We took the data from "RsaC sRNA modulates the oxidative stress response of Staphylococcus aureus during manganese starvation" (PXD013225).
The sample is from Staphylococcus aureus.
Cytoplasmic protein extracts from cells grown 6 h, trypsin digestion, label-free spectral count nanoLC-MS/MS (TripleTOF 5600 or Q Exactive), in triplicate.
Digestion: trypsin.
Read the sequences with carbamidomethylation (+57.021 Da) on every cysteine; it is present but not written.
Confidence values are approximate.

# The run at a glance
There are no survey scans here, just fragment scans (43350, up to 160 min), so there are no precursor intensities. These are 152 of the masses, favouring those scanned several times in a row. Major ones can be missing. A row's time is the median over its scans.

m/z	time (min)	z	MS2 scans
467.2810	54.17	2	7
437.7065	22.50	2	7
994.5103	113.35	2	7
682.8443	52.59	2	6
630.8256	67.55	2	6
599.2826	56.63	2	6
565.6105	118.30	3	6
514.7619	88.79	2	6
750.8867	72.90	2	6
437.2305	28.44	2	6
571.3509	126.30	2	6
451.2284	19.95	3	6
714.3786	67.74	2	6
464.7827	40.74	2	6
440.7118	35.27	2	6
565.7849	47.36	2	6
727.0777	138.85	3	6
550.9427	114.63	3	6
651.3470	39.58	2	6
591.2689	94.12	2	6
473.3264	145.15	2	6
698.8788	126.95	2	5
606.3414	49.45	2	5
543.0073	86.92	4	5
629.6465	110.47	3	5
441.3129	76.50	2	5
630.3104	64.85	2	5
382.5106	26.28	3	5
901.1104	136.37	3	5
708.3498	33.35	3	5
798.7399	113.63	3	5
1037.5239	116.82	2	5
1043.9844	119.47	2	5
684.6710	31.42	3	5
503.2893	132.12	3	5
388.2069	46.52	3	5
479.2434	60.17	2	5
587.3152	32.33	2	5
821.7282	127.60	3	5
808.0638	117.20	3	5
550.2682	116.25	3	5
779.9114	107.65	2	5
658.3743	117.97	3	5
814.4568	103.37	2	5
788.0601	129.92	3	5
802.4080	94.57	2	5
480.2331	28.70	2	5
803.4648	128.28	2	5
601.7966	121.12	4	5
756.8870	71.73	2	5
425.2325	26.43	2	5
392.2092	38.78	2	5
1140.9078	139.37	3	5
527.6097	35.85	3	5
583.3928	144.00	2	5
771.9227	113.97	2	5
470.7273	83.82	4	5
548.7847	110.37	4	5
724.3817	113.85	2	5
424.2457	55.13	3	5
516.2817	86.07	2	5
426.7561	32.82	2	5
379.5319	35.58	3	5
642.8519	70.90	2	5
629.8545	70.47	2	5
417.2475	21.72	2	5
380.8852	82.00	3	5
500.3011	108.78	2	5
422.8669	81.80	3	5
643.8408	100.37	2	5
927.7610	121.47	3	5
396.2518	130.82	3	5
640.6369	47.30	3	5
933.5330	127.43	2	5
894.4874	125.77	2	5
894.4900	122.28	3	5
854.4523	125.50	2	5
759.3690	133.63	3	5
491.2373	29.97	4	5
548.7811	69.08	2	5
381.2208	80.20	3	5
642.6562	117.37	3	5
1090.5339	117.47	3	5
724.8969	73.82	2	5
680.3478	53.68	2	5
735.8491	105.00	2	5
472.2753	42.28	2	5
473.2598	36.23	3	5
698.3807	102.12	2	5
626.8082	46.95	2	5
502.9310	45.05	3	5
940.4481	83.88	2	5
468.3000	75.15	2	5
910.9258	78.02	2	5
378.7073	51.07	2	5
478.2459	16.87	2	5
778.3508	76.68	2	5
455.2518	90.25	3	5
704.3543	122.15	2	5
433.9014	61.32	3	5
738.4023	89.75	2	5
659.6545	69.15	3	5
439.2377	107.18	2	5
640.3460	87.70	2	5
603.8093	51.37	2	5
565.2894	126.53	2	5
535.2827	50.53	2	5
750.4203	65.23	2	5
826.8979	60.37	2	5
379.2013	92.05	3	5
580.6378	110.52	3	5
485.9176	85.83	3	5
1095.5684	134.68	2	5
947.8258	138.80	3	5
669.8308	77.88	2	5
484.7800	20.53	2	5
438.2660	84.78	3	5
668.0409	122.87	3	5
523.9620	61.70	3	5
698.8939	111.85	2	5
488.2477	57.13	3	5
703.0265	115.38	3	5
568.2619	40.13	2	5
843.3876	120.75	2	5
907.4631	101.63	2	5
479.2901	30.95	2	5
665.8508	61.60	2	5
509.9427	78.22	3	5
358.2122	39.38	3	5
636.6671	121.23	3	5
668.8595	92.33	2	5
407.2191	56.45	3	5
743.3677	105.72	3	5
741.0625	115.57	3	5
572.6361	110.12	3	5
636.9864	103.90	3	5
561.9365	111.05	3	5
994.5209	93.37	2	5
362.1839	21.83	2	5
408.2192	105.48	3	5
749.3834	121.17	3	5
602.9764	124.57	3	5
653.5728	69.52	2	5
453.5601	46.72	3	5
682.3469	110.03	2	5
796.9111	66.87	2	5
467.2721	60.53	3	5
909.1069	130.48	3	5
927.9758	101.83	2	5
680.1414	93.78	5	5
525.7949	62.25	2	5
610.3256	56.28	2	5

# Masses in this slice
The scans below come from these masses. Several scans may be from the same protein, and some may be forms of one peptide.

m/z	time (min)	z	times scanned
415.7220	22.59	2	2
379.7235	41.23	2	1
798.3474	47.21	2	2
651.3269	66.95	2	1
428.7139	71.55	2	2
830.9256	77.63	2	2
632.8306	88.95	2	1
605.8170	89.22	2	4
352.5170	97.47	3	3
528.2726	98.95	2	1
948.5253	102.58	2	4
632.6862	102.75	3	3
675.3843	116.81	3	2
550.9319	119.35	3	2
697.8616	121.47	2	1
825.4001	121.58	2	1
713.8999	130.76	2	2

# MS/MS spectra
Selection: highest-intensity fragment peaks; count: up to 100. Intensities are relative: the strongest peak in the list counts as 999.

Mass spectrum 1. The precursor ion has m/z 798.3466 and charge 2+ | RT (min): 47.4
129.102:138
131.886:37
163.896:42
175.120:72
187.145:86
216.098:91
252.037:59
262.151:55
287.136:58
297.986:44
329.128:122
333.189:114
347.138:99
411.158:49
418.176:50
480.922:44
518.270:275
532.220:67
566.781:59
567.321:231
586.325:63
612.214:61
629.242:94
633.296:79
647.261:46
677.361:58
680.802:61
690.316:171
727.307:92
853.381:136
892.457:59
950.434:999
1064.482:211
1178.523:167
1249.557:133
Interpretation: MSQANNPYGDGQASR (confidence 99%)
Matched peaks: y1+ 175.120, int. SQ 216.098, y2+ 262.151, int. SQA 287.136, b3-H2O+ 329.128, y3+ 333.189, b3+ 347.138, b4+ 418.176, y5+ 518.270, b5+ 532.220, b6-NH3+ 629.242, y6+ 633.296, y13-NH3++ 680.802, y7+ 690.316, y8+ 853.381, y9+ 950.434, y10+ 1064.482, y11+ 1178.523, y12+ 1249.557

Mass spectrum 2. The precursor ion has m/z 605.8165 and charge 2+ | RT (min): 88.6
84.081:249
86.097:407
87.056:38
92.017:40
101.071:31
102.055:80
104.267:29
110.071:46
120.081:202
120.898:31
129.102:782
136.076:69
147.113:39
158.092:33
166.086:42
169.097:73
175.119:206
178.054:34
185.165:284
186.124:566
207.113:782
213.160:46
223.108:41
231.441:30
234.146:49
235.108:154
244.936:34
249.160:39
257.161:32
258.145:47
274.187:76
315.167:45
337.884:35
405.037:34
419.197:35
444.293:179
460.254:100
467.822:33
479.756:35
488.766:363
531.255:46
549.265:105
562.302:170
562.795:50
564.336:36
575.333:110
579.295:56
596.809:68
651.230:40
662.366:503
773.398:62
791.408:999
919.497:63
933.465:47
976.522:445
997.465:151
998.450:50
Interpretation: SFGKESMGIVR (confidence 99%)
Matched peaks: immonium K-NH3 84.081, immonium L/I 86.097, immonium E 102.055, immonium F 120.081, y1-NH3+ 158.092, y1+ 175.119, int. IV-CO 185.165, int. GK 186.124, a2+ 207.113, int. IV 213.160, b2+ 235.108, y2-NH3+ 257.161, int. KE 258.145, y2+ 274.187, int. GKE 315.167, y4+ 444.293, y8++ 460.254, y9-H2O++ 479.756, y9++ 488.766, b5-H2O+ 531.255, b5+ 549.265, y10++ 562.302, y5+ 575.333, prec-H2O++ 596.809, y6+ 662.366, y7-H2O+ 773.398, y7+ 791.408, y8+ 919.497, y9+ 976.522

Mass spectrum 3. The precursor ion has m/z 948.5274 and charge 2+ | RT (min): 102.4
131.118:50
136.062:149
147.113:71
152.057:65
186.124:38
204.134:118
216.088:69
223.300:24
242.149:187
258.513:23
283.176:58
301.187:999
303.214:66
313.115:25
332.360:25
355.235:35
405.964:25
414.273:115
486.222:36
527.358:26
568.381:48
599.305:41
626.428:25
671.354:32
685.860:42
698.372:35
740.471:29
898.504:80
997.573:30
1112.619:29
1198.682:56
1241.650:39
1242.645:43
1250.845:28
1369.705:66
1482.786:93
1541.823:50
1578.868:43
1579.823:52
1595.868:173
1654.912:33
Interpretation: LQLEDVSENKNVIIPGK (confidence 99%)
Matched peaks: y1+ 147.113, y2-H2O+ 186.124, y2+ 204.134, b2+ 242.149, y3-H2O+ 283.176, y3+ 301.187, b3+ 355.235, y4+ 414.273, int. QLED 486.222, y5+ 527.358, b5+ 599.305, y6+ 626.428, b6+ 698.372, y7+ 740.471, y11+ 1198.682, b12+ 1369.705, b13+ 1482.786, y14+ 1541.823, b14-NH3+ 1578.868, b14+ 1595.868, y15+ 1654.912

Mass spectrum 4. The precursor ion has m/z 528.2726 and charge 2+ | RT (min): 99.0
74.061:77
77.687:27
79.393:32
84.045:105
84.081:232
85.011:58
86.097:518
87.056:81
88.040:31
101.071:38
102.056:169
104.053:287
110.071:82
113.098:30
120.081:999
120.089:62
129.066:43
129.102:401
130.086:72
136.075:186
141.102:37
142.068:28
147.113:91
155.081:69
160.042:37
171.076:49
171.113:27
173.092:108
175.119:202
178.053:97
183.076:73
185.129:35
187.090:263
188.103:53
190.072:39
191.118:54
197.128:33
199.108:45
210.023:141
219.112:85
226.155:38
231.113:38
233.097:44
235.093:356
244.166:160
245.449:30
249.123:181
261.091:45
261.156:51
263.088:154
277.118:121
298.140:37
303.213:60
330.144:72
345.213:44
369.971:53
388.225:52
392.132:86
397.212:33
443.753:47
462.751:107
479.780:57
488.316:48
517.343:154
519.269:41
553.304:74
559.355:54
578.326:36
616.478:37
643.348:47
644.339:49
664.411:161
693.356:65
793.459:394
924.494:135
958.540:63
Interpretation: MMEFTIKR (confidence 99%)
Matched peaks: immonium T 74.061, immonium E-H2O 84.045, immonium K-NH3 84.081, immonium L/I 86.097, immonium E 102.056, immonium M 104.053, immonium F 120.081, y1+ 175.119, int. FT-H2O 231.113, int. ME-CO 233.097, a2+ 235.093, int. FT 249.123, int. ME 261.091, b2+ 263.088, int. EF 277.118, y2+ 303.213, y6-H2O++ 388.225, b3+ 392.132, y7++ 462.751, y4+ 517.343, prec-H2O++ 519.269, y5+ 664.411, y6+ 793.459, y7+ 924.494

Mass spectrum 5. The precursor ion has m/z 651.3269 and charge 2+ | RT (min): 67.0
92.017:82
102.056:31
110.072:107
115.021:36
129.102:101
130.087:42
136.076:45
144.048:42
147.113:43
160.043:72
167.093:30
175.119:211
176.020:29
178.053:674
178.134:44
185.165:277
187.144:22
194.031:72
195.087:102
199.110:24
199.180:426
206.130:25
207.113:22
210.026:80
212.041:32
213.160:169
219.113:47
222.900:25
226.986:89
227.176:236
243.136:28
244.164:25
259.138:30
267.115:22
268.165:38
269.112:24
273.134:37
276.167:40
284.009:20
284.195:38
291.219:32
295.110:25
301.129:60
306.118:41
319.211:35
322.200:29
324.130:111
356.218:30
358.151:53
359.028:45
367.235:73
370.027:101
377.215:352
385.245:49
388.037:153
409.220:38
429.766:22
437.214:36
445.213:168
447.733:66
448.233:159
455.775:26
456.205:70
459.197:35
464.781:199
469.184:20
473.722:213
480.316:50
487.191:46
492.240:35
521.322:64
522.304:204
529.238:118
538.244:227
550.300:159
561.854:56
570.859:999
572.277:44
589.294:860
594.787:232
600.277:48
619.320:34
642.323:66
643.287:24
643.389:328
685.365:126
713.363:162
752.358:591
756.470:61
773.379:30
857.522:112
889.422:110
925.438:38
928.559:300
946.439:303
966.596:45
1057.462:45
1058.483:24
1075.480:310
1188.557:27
Interpretation: LLEGHYPDTTR (confidence 99%)
Matched peaks: immonium E 102.056, immonium H 110.072, immonium Y 136.076, int. GH-CO 167.093, y1+ 175.119, int. GH 195.087, a2+ 199.180, b2+ 227.176, int. LE 243.136, y2-NH3+ 259.138, int. HY-CO 273.134, y2+ 276.167, int. HY 301.129, int. EGH-H2O 306.118, int. EGH 324.130, b3+ 356.218, int. GHY 358.151, y3+ 377.215, int. LEGH 437.214, y7++ 445.213, y8++ 473.722, int. EGHY 487.191, y4+ 492.240, a5+ 522.304, y9-H2O++ 529.238, y9++ 538.244, b5+ 550.300, y5+ 589.294, y10++ 594.787, prec-H2O++ 642.323, a6+ 685.365, b6+ 713.363, y6+ 752.358, y7+ 889.422, b8+ 925.438, y8+ 946.439, y9-H2O+ 1057.462, y9+ 1075.480, y10+ 1188.557

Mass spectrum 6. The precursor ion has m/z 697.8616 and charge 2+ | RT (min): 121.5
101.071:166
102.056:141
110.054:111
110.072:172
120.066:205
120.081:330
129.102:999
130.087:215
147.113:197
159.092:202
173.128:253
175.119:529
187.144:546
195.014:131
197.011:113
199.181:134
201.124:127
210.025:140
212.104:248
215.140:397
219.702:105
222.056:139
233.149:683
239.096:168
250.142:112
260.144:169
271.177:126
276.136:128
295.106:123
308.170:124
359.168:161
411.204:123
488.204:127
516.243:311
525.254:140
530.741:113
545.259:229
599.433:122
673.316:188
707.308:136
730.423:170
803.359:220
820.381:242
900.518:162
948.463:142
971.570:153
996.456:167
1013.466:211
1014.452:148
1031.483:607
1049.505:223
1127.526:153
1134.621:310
Interpretation: LSTNEQFQTLIT (confidence 99%)
Matched peaks: immonium Q 101.071, y1-H2O+ 102.056, y1+ 120.066, immonium F 120.081, a2+ 173.128, b2+ 201.124, y2-H2O+ 215.140, y2+ 233.149, b5+ 545.259, b6+ 673.316, b7-NH3+ 803.359, b7+ 820.381, b9-H2O+ 1031.483, b9+ 1049.505

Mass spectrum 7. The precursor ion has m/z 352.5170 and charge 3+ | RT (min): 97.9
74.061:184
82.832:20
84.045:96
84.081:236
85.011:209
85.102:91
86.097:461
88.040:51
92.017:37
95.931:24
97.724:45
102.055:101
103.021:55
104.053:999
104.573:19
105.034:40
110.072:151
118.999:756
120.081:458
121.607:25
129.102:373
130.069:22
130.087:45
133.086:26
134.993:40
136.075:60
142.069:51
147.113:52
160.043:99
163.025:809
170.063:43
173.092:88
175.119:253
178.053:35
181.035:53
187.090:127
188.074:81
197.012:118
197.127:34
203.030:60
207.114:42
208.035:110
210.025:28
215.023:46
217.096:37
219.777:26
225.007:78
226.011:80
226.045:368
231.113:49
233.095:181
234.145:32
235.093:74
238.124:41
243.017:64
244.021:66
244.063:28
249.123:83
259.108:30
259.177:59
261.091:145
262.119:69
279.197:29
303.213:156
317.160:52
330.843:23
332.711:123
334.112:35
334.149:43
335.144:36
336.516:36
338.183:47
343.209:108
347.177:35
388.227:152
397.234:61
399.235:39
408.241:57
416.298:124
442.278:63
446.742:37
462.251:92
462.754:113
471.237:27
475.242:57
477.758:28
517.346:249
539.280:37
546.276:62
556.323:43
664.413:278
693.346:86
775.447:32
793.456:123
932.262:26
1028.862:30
Same neutral mass as scan 4, in a different charge state. The peaks in common include scan 4's y1+, y2+, y4+, y5+, y6+ and y7++.
Interpretation: MMEFTIKR (confidence 99%)
Matched peaks: immonium T 74.061, immonium E-H2O 84.045, immonium K-NH3 84.081, immonium L/I 86.097, immonium E 102.055, immonium M 104.053, immonium F 120.081, y1+ 175.119, a2+ 235.093, y4++ 259.177, y2+ 303.213, y5++ 332.711, y6-H2O++ 388.227, y6++ 397.234, y3+ 416.298, y7++ 462.754, y4+ 517.346, y5+ 664.413, y6-H2O+ 775.447, y6+ 793.456

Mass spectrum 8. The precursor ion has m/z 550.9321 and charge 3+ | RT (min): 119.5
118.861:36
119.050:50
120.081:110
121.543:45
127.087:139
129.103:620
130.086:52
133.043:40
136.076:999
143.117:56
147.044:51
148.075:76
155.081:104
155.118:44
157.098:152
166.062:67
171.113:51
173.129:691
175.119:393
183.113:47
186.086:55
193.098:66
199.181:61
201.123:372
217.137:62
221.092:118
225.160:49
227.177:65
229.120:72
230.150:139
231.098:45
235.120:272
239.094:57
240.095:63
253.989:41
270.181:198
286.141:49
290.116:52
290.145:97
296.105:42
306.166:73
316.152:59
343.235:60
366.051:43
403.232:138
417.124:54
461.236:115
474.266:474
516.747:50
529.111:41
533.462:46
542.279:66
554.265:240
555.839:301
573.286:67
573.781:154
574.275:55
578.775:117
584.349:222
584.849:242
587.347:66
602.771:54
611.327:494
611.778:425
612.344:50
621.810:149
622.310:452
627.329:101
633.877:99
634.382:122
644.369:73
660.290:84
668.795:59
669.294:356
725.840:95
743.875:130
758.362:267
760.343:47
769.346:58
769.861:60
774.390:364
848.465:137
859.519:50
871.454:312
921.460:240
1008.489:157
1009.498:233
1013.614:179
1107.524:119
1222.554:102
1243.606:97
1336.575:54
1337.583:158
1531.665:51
Interpretation: LSIDN[Deamidated]GEFYHAIDR (confidence 99%)
Matched peaks: immonium F 120.081, immonium Y 136.076, a2+ 173.129, y1+ 175.119, b2-H2O+ 183.113, b2+ 201.123, int. ID 229.120, y2+ 290.145, y5++ 306.166, int. SID 316.152, y3+ 403.232, int. DN[Deamidated]GE 417.124, y7++ 461.236, y4+ 474.266, y8-H2O++ 516.747, y9++ 554.265, y10-H2O++ 602.771, y5+ 611.327, y10++ 611.778, y11-H2O++ 660.290, y11++ 669.294, y12++ 725.840, y13-H2O++ 760.343, y13++ 769.346, y6+ 774.390, y7+ 921.460, y9+ 1107.524, y10+ 1222.554, y11+ 1337.583

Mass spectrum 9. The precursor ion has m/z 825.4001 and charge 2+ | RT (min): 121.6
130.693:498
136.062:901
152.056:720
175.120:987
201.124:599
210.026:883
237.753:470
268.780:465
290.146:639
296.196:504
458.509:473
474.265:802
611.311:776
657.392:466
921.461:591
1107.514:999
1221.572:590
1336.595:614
Compared with scan 8, this peptide measures about 0.99 Da lighter. The peaks in common include that scan's b2+, y1+, y2+, y4+, y7+ and y9+. Shifted by that mass: scan 8's y10+ to 1221.572, y11+ to 1336.595.
Interpretation: LSIDNGEFYHAIDR (confidence 99%)
Matched peaks: y1+ 175.120, b2+ 201.124, y2+ 290.146, b3-H2O+ 296.196, y4+ 474.265, y7+ 921.461, y9+ 1107.514, y10+ 1221.572, y11+ 1336.595

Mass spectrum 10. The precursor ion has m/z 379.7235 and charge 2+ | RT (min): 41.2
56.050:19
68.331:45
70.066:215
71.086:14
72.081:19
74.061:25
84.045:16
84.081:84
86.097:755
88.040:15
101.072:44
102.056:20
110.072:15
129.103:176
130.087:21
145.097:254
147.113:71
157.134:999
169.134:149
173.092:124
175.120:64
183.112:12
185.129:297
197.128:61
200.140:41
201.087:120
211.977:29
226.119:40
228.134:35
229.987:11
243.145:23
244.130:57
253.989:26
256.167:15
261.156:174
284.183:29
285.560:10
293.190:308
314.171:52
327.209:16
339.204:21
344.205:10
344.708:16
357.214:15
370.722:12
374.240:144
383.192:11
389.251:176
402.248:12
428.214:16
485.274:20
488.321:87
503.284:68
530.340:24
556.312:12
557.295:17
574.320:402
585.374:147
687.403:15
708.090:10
Interpretation: ALAELNK (confidence 90%); else AIAEINK (confidence 5%)
Matched peaks, assuming the first: immonium E-H2O 84.045, immonium K-NH3 84.081, immonium L/I 86.097, immonium E 102.056, y1-H2O+ 129.103, y1-NH3+ 130.087, y1+ 147.113, a2+ 157.134, int. AE-CO 173.092, b2+ 185.129, int. LN-CO 200.140, int. AE 201.087, int. LN 228.134, y2-H2O+ 243.145, y2-NH3+ 244.130, b3+ 256.167, y2+ 261.156, int. LAE 314.171, y6++ 344.205, y3-NH3+ 357.214, prec-H2O++ 370.722, y3+ 374.240, int. AELN 428.214, y4-H2O+ 485.274, y4+ 503.284, y5-H2O+ 556.312, y5-NH3+ 557.295, y5+ 574.320, y6+ 687.403

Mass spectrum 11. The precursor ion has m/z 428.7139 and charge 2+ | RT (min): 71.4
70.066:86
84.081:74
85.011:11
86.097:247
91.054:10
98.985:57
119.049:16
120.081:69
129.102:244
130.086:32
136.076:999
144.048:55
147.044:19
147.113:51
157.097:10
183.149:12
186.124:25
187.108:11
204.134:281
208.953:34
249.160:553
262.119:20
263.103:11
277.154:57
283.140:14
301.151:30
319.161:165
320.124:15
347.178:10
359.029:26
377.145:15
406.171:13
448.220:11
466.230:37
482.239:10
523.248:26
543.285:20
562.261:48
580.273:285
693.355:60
Interpretation: unassigned

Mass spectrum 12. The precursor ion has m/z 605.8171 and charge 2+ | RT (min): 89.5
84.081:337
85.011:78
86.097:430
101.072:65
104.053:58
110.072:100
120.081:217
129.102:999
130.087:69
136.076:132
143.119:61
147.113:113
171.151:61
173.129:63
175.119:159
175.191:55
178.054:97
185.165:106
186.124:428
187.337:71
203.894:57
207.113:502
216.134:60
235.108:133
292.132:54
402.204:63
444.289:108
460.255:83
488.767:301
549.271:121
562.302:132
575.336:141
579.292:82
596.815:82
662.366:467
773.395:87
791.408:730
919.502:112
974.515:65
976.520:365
Same precursor as scan 2. Recurring here: that scan's y5+, y6+, y7+, y8+, y8++, y9+, y9++ and y10++.
Interpretation: SFGKESMGIVR (confidence 99%)
Matched peaks: immonium K-NH3 84.081, immonium L/I 86.097, immonium M 104.053, immonium F 120.081, y1+ 175.119, int. GK 186.124, a2+ 207.113, b2+ 235.108, b3+ 292.132, y4+ 444.289, y8++ 460.255, y9++ 488.767, b5+ 549.271, y10++ 562.302, y5+ 575.336, prec-H2O++ 596.815, y6+ 662.366, y7-H2O+ 773.395, y7+ 791.408, y8+ 919.502, y9+ 976.520

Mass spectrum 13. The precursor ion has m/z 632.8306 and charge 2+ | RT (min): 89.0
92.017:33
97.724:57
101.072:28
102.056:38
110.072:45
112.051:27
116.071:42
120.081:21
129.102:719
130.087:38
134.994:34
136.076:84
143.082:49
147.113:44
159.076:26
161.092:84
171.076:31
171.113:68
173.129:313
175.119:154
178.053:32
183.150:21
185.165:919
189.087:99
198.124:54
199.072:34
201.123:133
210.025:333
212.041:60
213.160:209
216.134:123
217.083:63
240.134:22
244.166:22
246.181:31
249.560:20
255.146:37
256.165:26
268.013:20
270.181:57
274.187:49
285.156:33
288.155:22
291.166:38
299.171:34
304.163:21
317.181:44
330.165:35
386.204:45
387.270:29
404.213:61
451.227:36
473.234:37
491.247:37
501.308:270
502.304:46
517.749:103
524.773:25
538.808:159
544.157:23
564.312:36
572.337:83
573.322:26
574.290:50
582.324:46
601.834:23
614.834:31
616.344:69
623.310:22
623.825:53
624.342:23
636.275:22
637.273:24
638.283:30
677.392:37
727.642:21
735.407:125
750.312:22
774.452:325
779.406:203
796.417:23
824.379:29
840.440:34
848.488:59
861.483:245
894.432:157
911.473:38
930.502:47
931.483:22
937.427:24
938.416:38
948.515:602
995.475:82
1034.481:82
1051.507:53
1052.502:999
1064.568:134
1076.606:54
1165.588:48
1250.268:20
Interpretation: VIGTDYDNIVR (confidence 99%)
Matched peaks: immonium Y 136.076, y1+ 175.119, a2+ 185.165, b2+ 213.160, b3+ 270.181, y2+ 274.187, y3+ 387.270, y4+ 501.308, y9-H2O++ 517.749, y10-H2O++ 574.290, y5+ 616.344, prec-H2O++ 623.825, y6+ 779.406, y7+ 894.432, y8+ 995.475, y9-H2O+ 1034.481, y9+ 1052.502, y10+ 1165.588
Probably co-isolated: TSKSSPLIFER/2 at m/z 632.85, with b2+ 189.087, y2+ 304.163, b3+ 317.181, b4+ 404.213, y3+ 451.227, b5+ 491.247, y4+ 564.312, y6+ 774.452, y7+ 861.483, y8+ 948.515, y9+ 1076.606

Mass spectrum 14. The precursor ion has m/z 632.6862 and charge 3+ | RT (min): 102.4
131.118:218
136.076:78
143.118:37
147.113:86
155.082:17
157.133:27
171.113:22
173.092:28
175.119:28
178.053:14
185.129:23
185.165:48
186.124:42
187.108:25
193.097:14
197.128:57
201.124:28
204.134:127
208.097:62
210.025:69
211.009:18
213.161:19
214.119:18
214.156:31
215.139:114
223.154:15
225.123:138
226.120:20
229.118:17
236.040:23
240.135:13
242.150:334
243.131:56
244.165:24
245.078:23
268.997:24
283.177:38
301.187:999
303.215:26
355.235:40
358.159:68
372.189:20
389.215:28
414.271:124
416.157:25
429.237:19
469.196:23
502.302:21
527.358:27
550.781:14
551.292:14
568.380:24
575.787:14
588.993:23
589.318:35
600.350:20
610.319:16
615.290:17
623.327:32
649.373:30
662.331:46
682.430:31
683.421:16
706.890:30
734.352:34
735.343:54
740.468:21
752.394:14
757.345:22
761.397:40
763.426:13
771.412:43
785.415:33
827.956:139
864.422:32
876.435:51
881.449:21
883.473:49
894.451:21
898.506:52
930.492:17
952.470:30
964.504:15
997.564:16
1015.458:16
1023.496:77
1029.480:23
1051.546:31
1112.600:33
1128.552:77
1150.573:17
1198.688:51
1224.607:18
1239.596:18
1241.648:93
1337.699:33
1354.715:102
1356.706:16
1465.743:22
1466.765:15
Same neutral mass as scan 3, at another charge and at about the same time. Recurring here: that scan's b3+, y1+, y2+, y3+, y4+, y5+, y7+ and y11+.
Interpretation: LQLEDVSENKNVIIPGK (confidence 99%)
Matched peaks: y1+ 147.113, int. PG 155.082, int. VI-CO 185.165, y2-H2O+ 186.124, y2-NH3+ 187.108, y2+ 204.134, int. VI 213.161, int. NV 214.119, a2+ 214.156, b2-NH3+ 225.123, b2+ 242.150, int. ED 245.078, y3-H2O+ 283.177, y3+ 301.187, b3+ 355.235, int. LED 358.159, int. ENK 372.189, y4+ 414.271, y5+ 527.358, y12++ 649.373, y13++ 706.890, y7+ 740.468, y14++ 771.412, y15++ 827.956, y16-NH3++ 883.473, y11+ 1198.688, b13-NH3+ 1465.743

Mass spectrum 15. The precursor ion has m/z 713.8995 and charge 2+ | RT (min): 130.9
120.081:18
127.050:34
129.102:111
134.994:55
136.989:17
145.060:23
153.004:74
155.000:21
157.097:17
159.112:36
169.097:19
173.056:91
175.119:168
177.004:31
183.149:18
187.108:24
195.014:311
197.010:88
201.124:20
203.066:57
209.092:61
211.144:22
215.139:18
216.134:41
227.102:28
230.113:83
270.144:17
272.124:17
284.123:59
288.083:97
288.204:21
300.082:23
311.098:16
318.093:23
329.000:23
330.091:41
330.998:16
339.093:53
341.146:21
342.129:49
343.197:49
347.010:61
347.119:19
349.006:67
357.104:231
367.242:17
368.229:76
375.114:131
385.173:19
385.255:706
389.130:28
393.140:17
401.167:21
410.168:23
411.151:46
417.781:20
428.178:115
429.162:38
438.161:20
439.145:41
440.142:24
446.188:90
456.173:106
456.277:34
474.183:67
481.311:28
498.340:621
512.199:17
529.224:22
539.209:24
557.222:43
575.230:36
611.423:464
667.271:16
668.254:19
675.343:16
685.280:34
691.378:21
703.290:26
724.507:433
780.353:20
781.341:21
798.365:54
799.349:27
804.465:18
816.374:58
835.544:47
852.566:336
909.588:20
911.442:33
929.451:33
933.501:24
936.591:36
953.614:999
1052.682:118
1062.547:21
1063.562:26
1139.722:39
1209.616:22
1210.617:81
Interpretation: GDDSVTQLILPIR (confidence 99%)
Matched peaks: a2+ 145.060, int. SV-CO 159.112, int. SV-H2O 169.097, b2+ 173.056, y1+ 175.119, int. LP-CO 183.149, int. SV 187.108, int. VT 201.124, int. DS 203.066, int. LP 211.144, int. TQ 230.113, b3+ 288.083, y2+ 288.204, int. DDS-H2O 300.082, int. DDS 318.093, int. TQL 343.197, a4+ 347.119, b4-H2O+ 357.104, y3-H2O+ 367.242, y3-NH3+ 368.229, b4+ 375.114, y3+ 385.255, a5+ 446.188, b5-H2O+ 456.173, b5+ 474.183, y4-NH3+ 481.311, y4+ 498.340, b6-H2O+ 557.222, b6+ 575.230, y5+ 611.423, b7-H2O+ 685.280, b7+ 703.290, y6+ 724.507, b8-H2O+ 798.365, b8-NH3+ 799.349, b8+ 816.374, y7-NH3+ 835.544, y7+ 852.566, b9-H2O+ 911.442, b9+ 929.451, y8-NH3+ 936.591, y8+ 953.614, y9+ 1052.682, y10+ 1139.722

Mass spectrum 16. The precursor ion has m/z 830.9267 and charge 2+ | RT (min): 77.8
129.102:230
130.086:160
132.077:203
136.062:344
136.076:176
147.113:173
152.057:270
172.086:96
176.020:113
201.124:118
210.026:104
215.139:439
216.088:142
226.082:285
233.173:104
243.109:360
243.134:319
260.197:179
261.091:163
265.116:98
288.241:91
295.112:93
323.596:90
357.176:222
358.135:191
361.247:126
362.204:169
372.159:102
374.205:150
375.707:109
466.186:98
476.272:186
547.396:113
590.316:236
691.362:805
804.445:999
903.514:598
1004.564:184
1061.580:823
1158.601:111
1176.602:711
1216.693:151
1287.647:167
Interpretation: LENQDGTVITNDTLK (confidence 50%); else IENQDGTVITNDTLK (confidence 50%)
Matched peaks, assuming the first: y1-H2O+ 129.102, y1-NH3+ 130.086, y1+ 147.113, int. TV 201.124, a2+ 215.139, int. NQ 243.109, b2+ 243.134, y2+ 260.197, b3+ 357.176, int. NQD 358.135, y3+ 361.247, y4+ 476.272, y5+ 590.316, y6+ 691.362, y7+ 804.445, y8+ 903.514, y9+ 1004.564, y10+ 1061.580, y11-H2O+ 1158.601, y11+ 1176.602, y12-NH3+ 1287.647

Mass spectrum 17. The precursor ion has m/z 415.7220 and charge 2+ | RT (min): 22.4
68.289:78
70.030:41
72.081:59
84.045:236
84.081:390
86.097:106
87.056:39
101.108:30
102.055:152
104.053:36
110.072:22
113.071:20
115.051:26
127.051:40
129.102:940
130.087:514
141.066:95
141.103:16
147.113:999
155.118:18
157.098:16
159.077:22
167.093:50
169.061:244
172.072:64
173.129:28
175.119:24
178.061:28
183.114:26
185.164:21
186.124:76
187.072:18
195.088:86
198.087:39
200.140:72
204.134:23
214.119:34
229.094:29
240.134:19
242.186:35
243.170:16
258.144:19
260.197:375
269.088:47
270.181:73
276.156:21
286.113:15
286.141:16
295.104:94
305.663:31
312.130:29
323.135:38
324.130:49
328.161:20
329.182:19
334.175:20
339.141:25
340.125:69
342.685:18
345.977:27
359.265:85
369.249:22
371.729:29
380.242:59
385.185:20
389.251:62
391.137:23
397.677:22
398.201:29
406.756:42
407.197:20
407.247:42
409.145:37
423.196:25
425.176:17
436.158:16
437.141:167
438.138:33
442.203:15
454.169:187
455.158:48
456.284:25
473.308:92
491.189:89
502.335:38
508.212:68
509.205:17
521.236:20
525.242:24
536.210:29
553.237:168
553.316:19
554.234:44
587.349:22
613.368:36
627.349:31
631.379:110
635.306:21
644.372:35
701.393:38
Interpretation: EGGNNVIK (confidence 99%)
Matched peaks: immonium V 72.081, immonium E-H2O 84.045, immonium K-NH3 84.081, immonium L/I 86.097, immonium N 87.056, immonium K 101.108, a1+ 102.055, int. GG 115.051, y1-H2O+ 129.102, y1-NH3+ 130.087, y1+ 147.113, a2+ 159.077, b2-H2O+ 169.061, int. GN 172.072, int. NV-CO 186.124, b2+ 187.072, int. NV 214.119, int. NN 229.094, y2-H2O+ 242.186, y2-NH3+ 243.170, y2+ 260.197, int. GNN 286.113, int. NNV 328.161, b4-H2O+ 340.125, y7-NH3++ 342.685, y3+ 359.265, int. GNNV 385.185, b5-H2O+ 454.169, y4-NH3+ 456.284, y4+ 473.308, b6-H2O+ 553.237, y5+ 587.349, y6-NH3+ 627.349, y6+ 644.372, y7+ 701.393

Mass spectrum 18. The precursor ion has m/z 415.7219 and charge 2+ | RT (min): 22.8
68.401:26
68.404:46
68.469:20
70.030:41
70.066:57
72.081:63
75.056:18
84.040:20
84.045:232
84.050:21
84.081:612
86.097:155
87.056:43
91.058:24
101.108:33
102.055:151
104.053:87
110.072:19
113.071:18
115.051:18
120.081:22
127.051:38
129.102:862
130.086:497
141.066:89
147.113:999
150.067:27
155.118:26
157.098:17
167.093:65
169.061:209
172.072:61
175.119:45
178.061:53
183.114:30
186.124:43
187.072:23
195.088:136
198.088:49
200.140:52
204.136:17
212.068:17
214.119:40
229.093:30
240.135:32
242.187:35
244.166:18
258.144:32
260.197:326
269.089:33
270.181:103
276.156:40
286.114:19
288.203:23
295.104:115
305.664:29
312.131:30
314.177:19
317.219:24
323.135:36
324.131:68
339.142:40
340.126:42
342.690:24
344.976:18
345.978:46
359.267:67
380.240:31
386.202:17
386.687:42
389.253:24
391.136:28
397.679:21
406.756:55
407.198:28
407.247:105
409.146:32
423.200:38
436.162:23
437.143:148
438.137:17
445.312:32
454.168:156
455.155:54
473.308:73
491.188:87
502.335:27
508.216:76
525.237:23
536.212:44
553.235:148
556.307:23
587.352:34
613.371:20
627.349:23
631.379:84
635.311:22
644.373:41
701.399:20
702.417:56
Same precursor as scan 17 and at about the same time. The peaks in common include scan 17's b2+, y1+, y2+, y3+, y4+, y5+, y6+ and y7+.
Interpretation: EGGNNVIK (confidence 99%)
Matched peaks: immonium V 72.081, immonium E-H2O 84.045, immonium K-NH3 84.081, immonium L/I 86.097, immonium N 87.056, immonium K 101.108, a1+ 102.055, y1-H2O+ 129.102, y1-NH3+ 130.086, y1+ 147.113, b2-H2O+ 169.061, b2+ 187.072, int. GGN 229.093, y2-H2O+ 242.187, y2+ 260.197, int. GNN 286.114, y6-NH3++ 314.177, b4-H2O+ 340.126, y7-NH3++ 342.690, y3+ 359.267, b5-H2O+ 454.168, b5-NH3+ 455.155, y4+ 473.308, b6-H2O+ 553.235, y5+ 587.352, y6-NH3+ 627.349, y6+ 644.373, y7+ 701.399

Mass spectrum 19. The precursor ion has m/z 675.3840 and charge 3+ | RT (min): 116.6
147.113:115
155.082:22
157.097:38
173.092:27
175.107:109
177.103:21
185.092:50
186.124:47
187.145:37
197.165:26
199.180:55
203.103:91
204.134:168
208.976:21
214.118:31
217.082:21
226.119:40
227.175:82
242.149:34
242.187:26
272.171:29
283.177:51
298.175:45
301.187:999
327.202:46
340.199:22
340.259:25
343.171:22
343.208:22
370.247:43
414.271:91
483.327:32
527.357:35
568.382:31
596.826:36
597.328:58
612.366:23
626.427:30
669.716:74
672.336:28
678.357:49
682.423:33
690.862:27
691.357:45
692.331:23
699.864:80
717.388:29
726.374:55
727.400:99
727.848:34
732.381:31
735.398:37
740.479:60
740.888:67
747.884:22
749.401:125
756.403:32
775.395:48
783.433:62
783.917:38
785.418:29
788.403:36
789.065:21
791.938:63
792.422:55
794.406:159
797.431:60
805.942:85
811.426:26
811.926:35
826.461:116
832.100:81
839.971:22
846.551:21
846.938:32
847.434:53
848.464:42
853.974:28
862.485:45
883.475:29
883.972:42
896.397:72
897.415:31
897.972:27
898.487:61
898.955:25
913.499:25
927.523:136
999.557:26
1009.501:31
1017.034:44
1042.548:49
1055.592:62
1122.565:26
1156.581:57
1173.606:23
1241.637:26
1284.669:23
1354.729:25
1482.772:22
Against scan 3, this peptide measures about 128.09 Da heavier. The peaks in common include that scan's y1+, y2+, y3+, y4+, y5+, y6+ and y7+. Moved by the same mass: that scan's b2+ to 370.247 (b3+ here), b3+ to 483.327 (b4+ here), b5+ to 727.400 (b6+ here), b6+ to 826.461 (b7+ here).
Interpretation: KLQLEDVSENKNVIIPGK (confidence 99%)
Matched peaks: y1+ 147.113, int. PG 155.082, y2-H2O+ 186.124, int. II-CO 199.180, y2+ 204.134, int. NV 214.118, int. SE 217.082, int. II 227.175, int. LQ 242.149, b2+ 242.187, y3-H2O+ 283.177, b5-NH3++ 298.175, y3+ 301.187, int. NVI 327.202, b3+ 370.247, y4+ 414.271, b4+ 483.327, y5+ 527.357, b5+ 612.366, y6+ 626.427, prec-NH3+++ 669.716, b12-H2O++ 690.862, b12-NH3++ 691.357, b12++ 699.864, b6+ 727.400, y7+ 740.479, b13-NH3++ 740.888, b13++ 749.401, b14-NH3++ 797.431, b14++ 805.942, b7+ 826.461, b15-NH3++ 853.974, b15++ 862.485, y16-NH3++ 883.475, y16-NH3++ M+1 883.972, b8+ 913.499, b9+ 1042.548, b10+ 1156.581, b11+ 1284.669

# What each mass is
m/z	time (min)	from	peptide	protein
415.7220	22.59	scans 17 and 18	EGGNNVIK	dnaN
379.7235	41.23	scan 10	ALAELNK	dnaN
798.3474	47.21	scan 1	MSQANNPYGDGQASR	cap5P
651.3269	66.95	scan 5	LLEGHYPDTTR	dnaN
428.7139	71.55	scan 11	unlabelled	-
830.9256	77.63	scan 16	LENQDGTVITNDTLK (I or L uncertain)	thioredoxin-dependent peroxiredoxin (A0ABD6JPQ0)
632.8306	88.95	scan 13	VIGTDYDNIVR	cap5P
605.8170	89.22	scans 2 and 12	SFGKESMGIVR	thioredoxin-dependent peroxiredoxin (A0ABD6JPQ0)
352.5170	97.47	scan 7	MMEFTIKR	dnaN
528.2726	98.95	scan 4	MMEFTIKR	dnaN
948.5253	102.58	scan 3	LQLEDVSENKNVIIPGK	dnaN
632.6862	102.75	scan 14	LQLEDVSENKNVIIPGK	dnaN
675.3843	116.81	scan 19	KLQLEDVSENKNVIIPGK	dnaN
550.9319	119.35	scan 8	LSIDN[Deamidated]GEFYHAIDR	dnaN
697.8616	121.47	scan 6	LSTNEQFQTLIT	dnaN
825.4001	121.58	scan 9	LSIDNGEFYHAIDR	dnaN
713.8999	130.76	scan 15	GDDSVTQLILPIR	dnaN

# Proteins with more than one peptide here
- Scans 1 and 13: 2 peptides of UDP-N-acetylglucosamine 2-epimerase (non-hydrolyzing) (cap5P, P95709). These scans cover residues 326-336 and 351-365 of its 391 residues.
- Scans 2, 12 and 16: 2 peptides of thioredoxin-dependent peroxiredoxin (GZ130_09700, A0ABD6JPQ0). These scans cover residues 13-27 and 109-119 of its 151 residues.
- Scans 3, 4, 5, 6, 7, 8, 9, 10, 14, 15, 17, 18 and 19: 9 peptides of Beta sliding clamp (dnaN, P0A024). These scans cover residues 1-8, 97-108, 189-213, 244-254, 264-277, 284-291 and 363-375 of its 377 residues.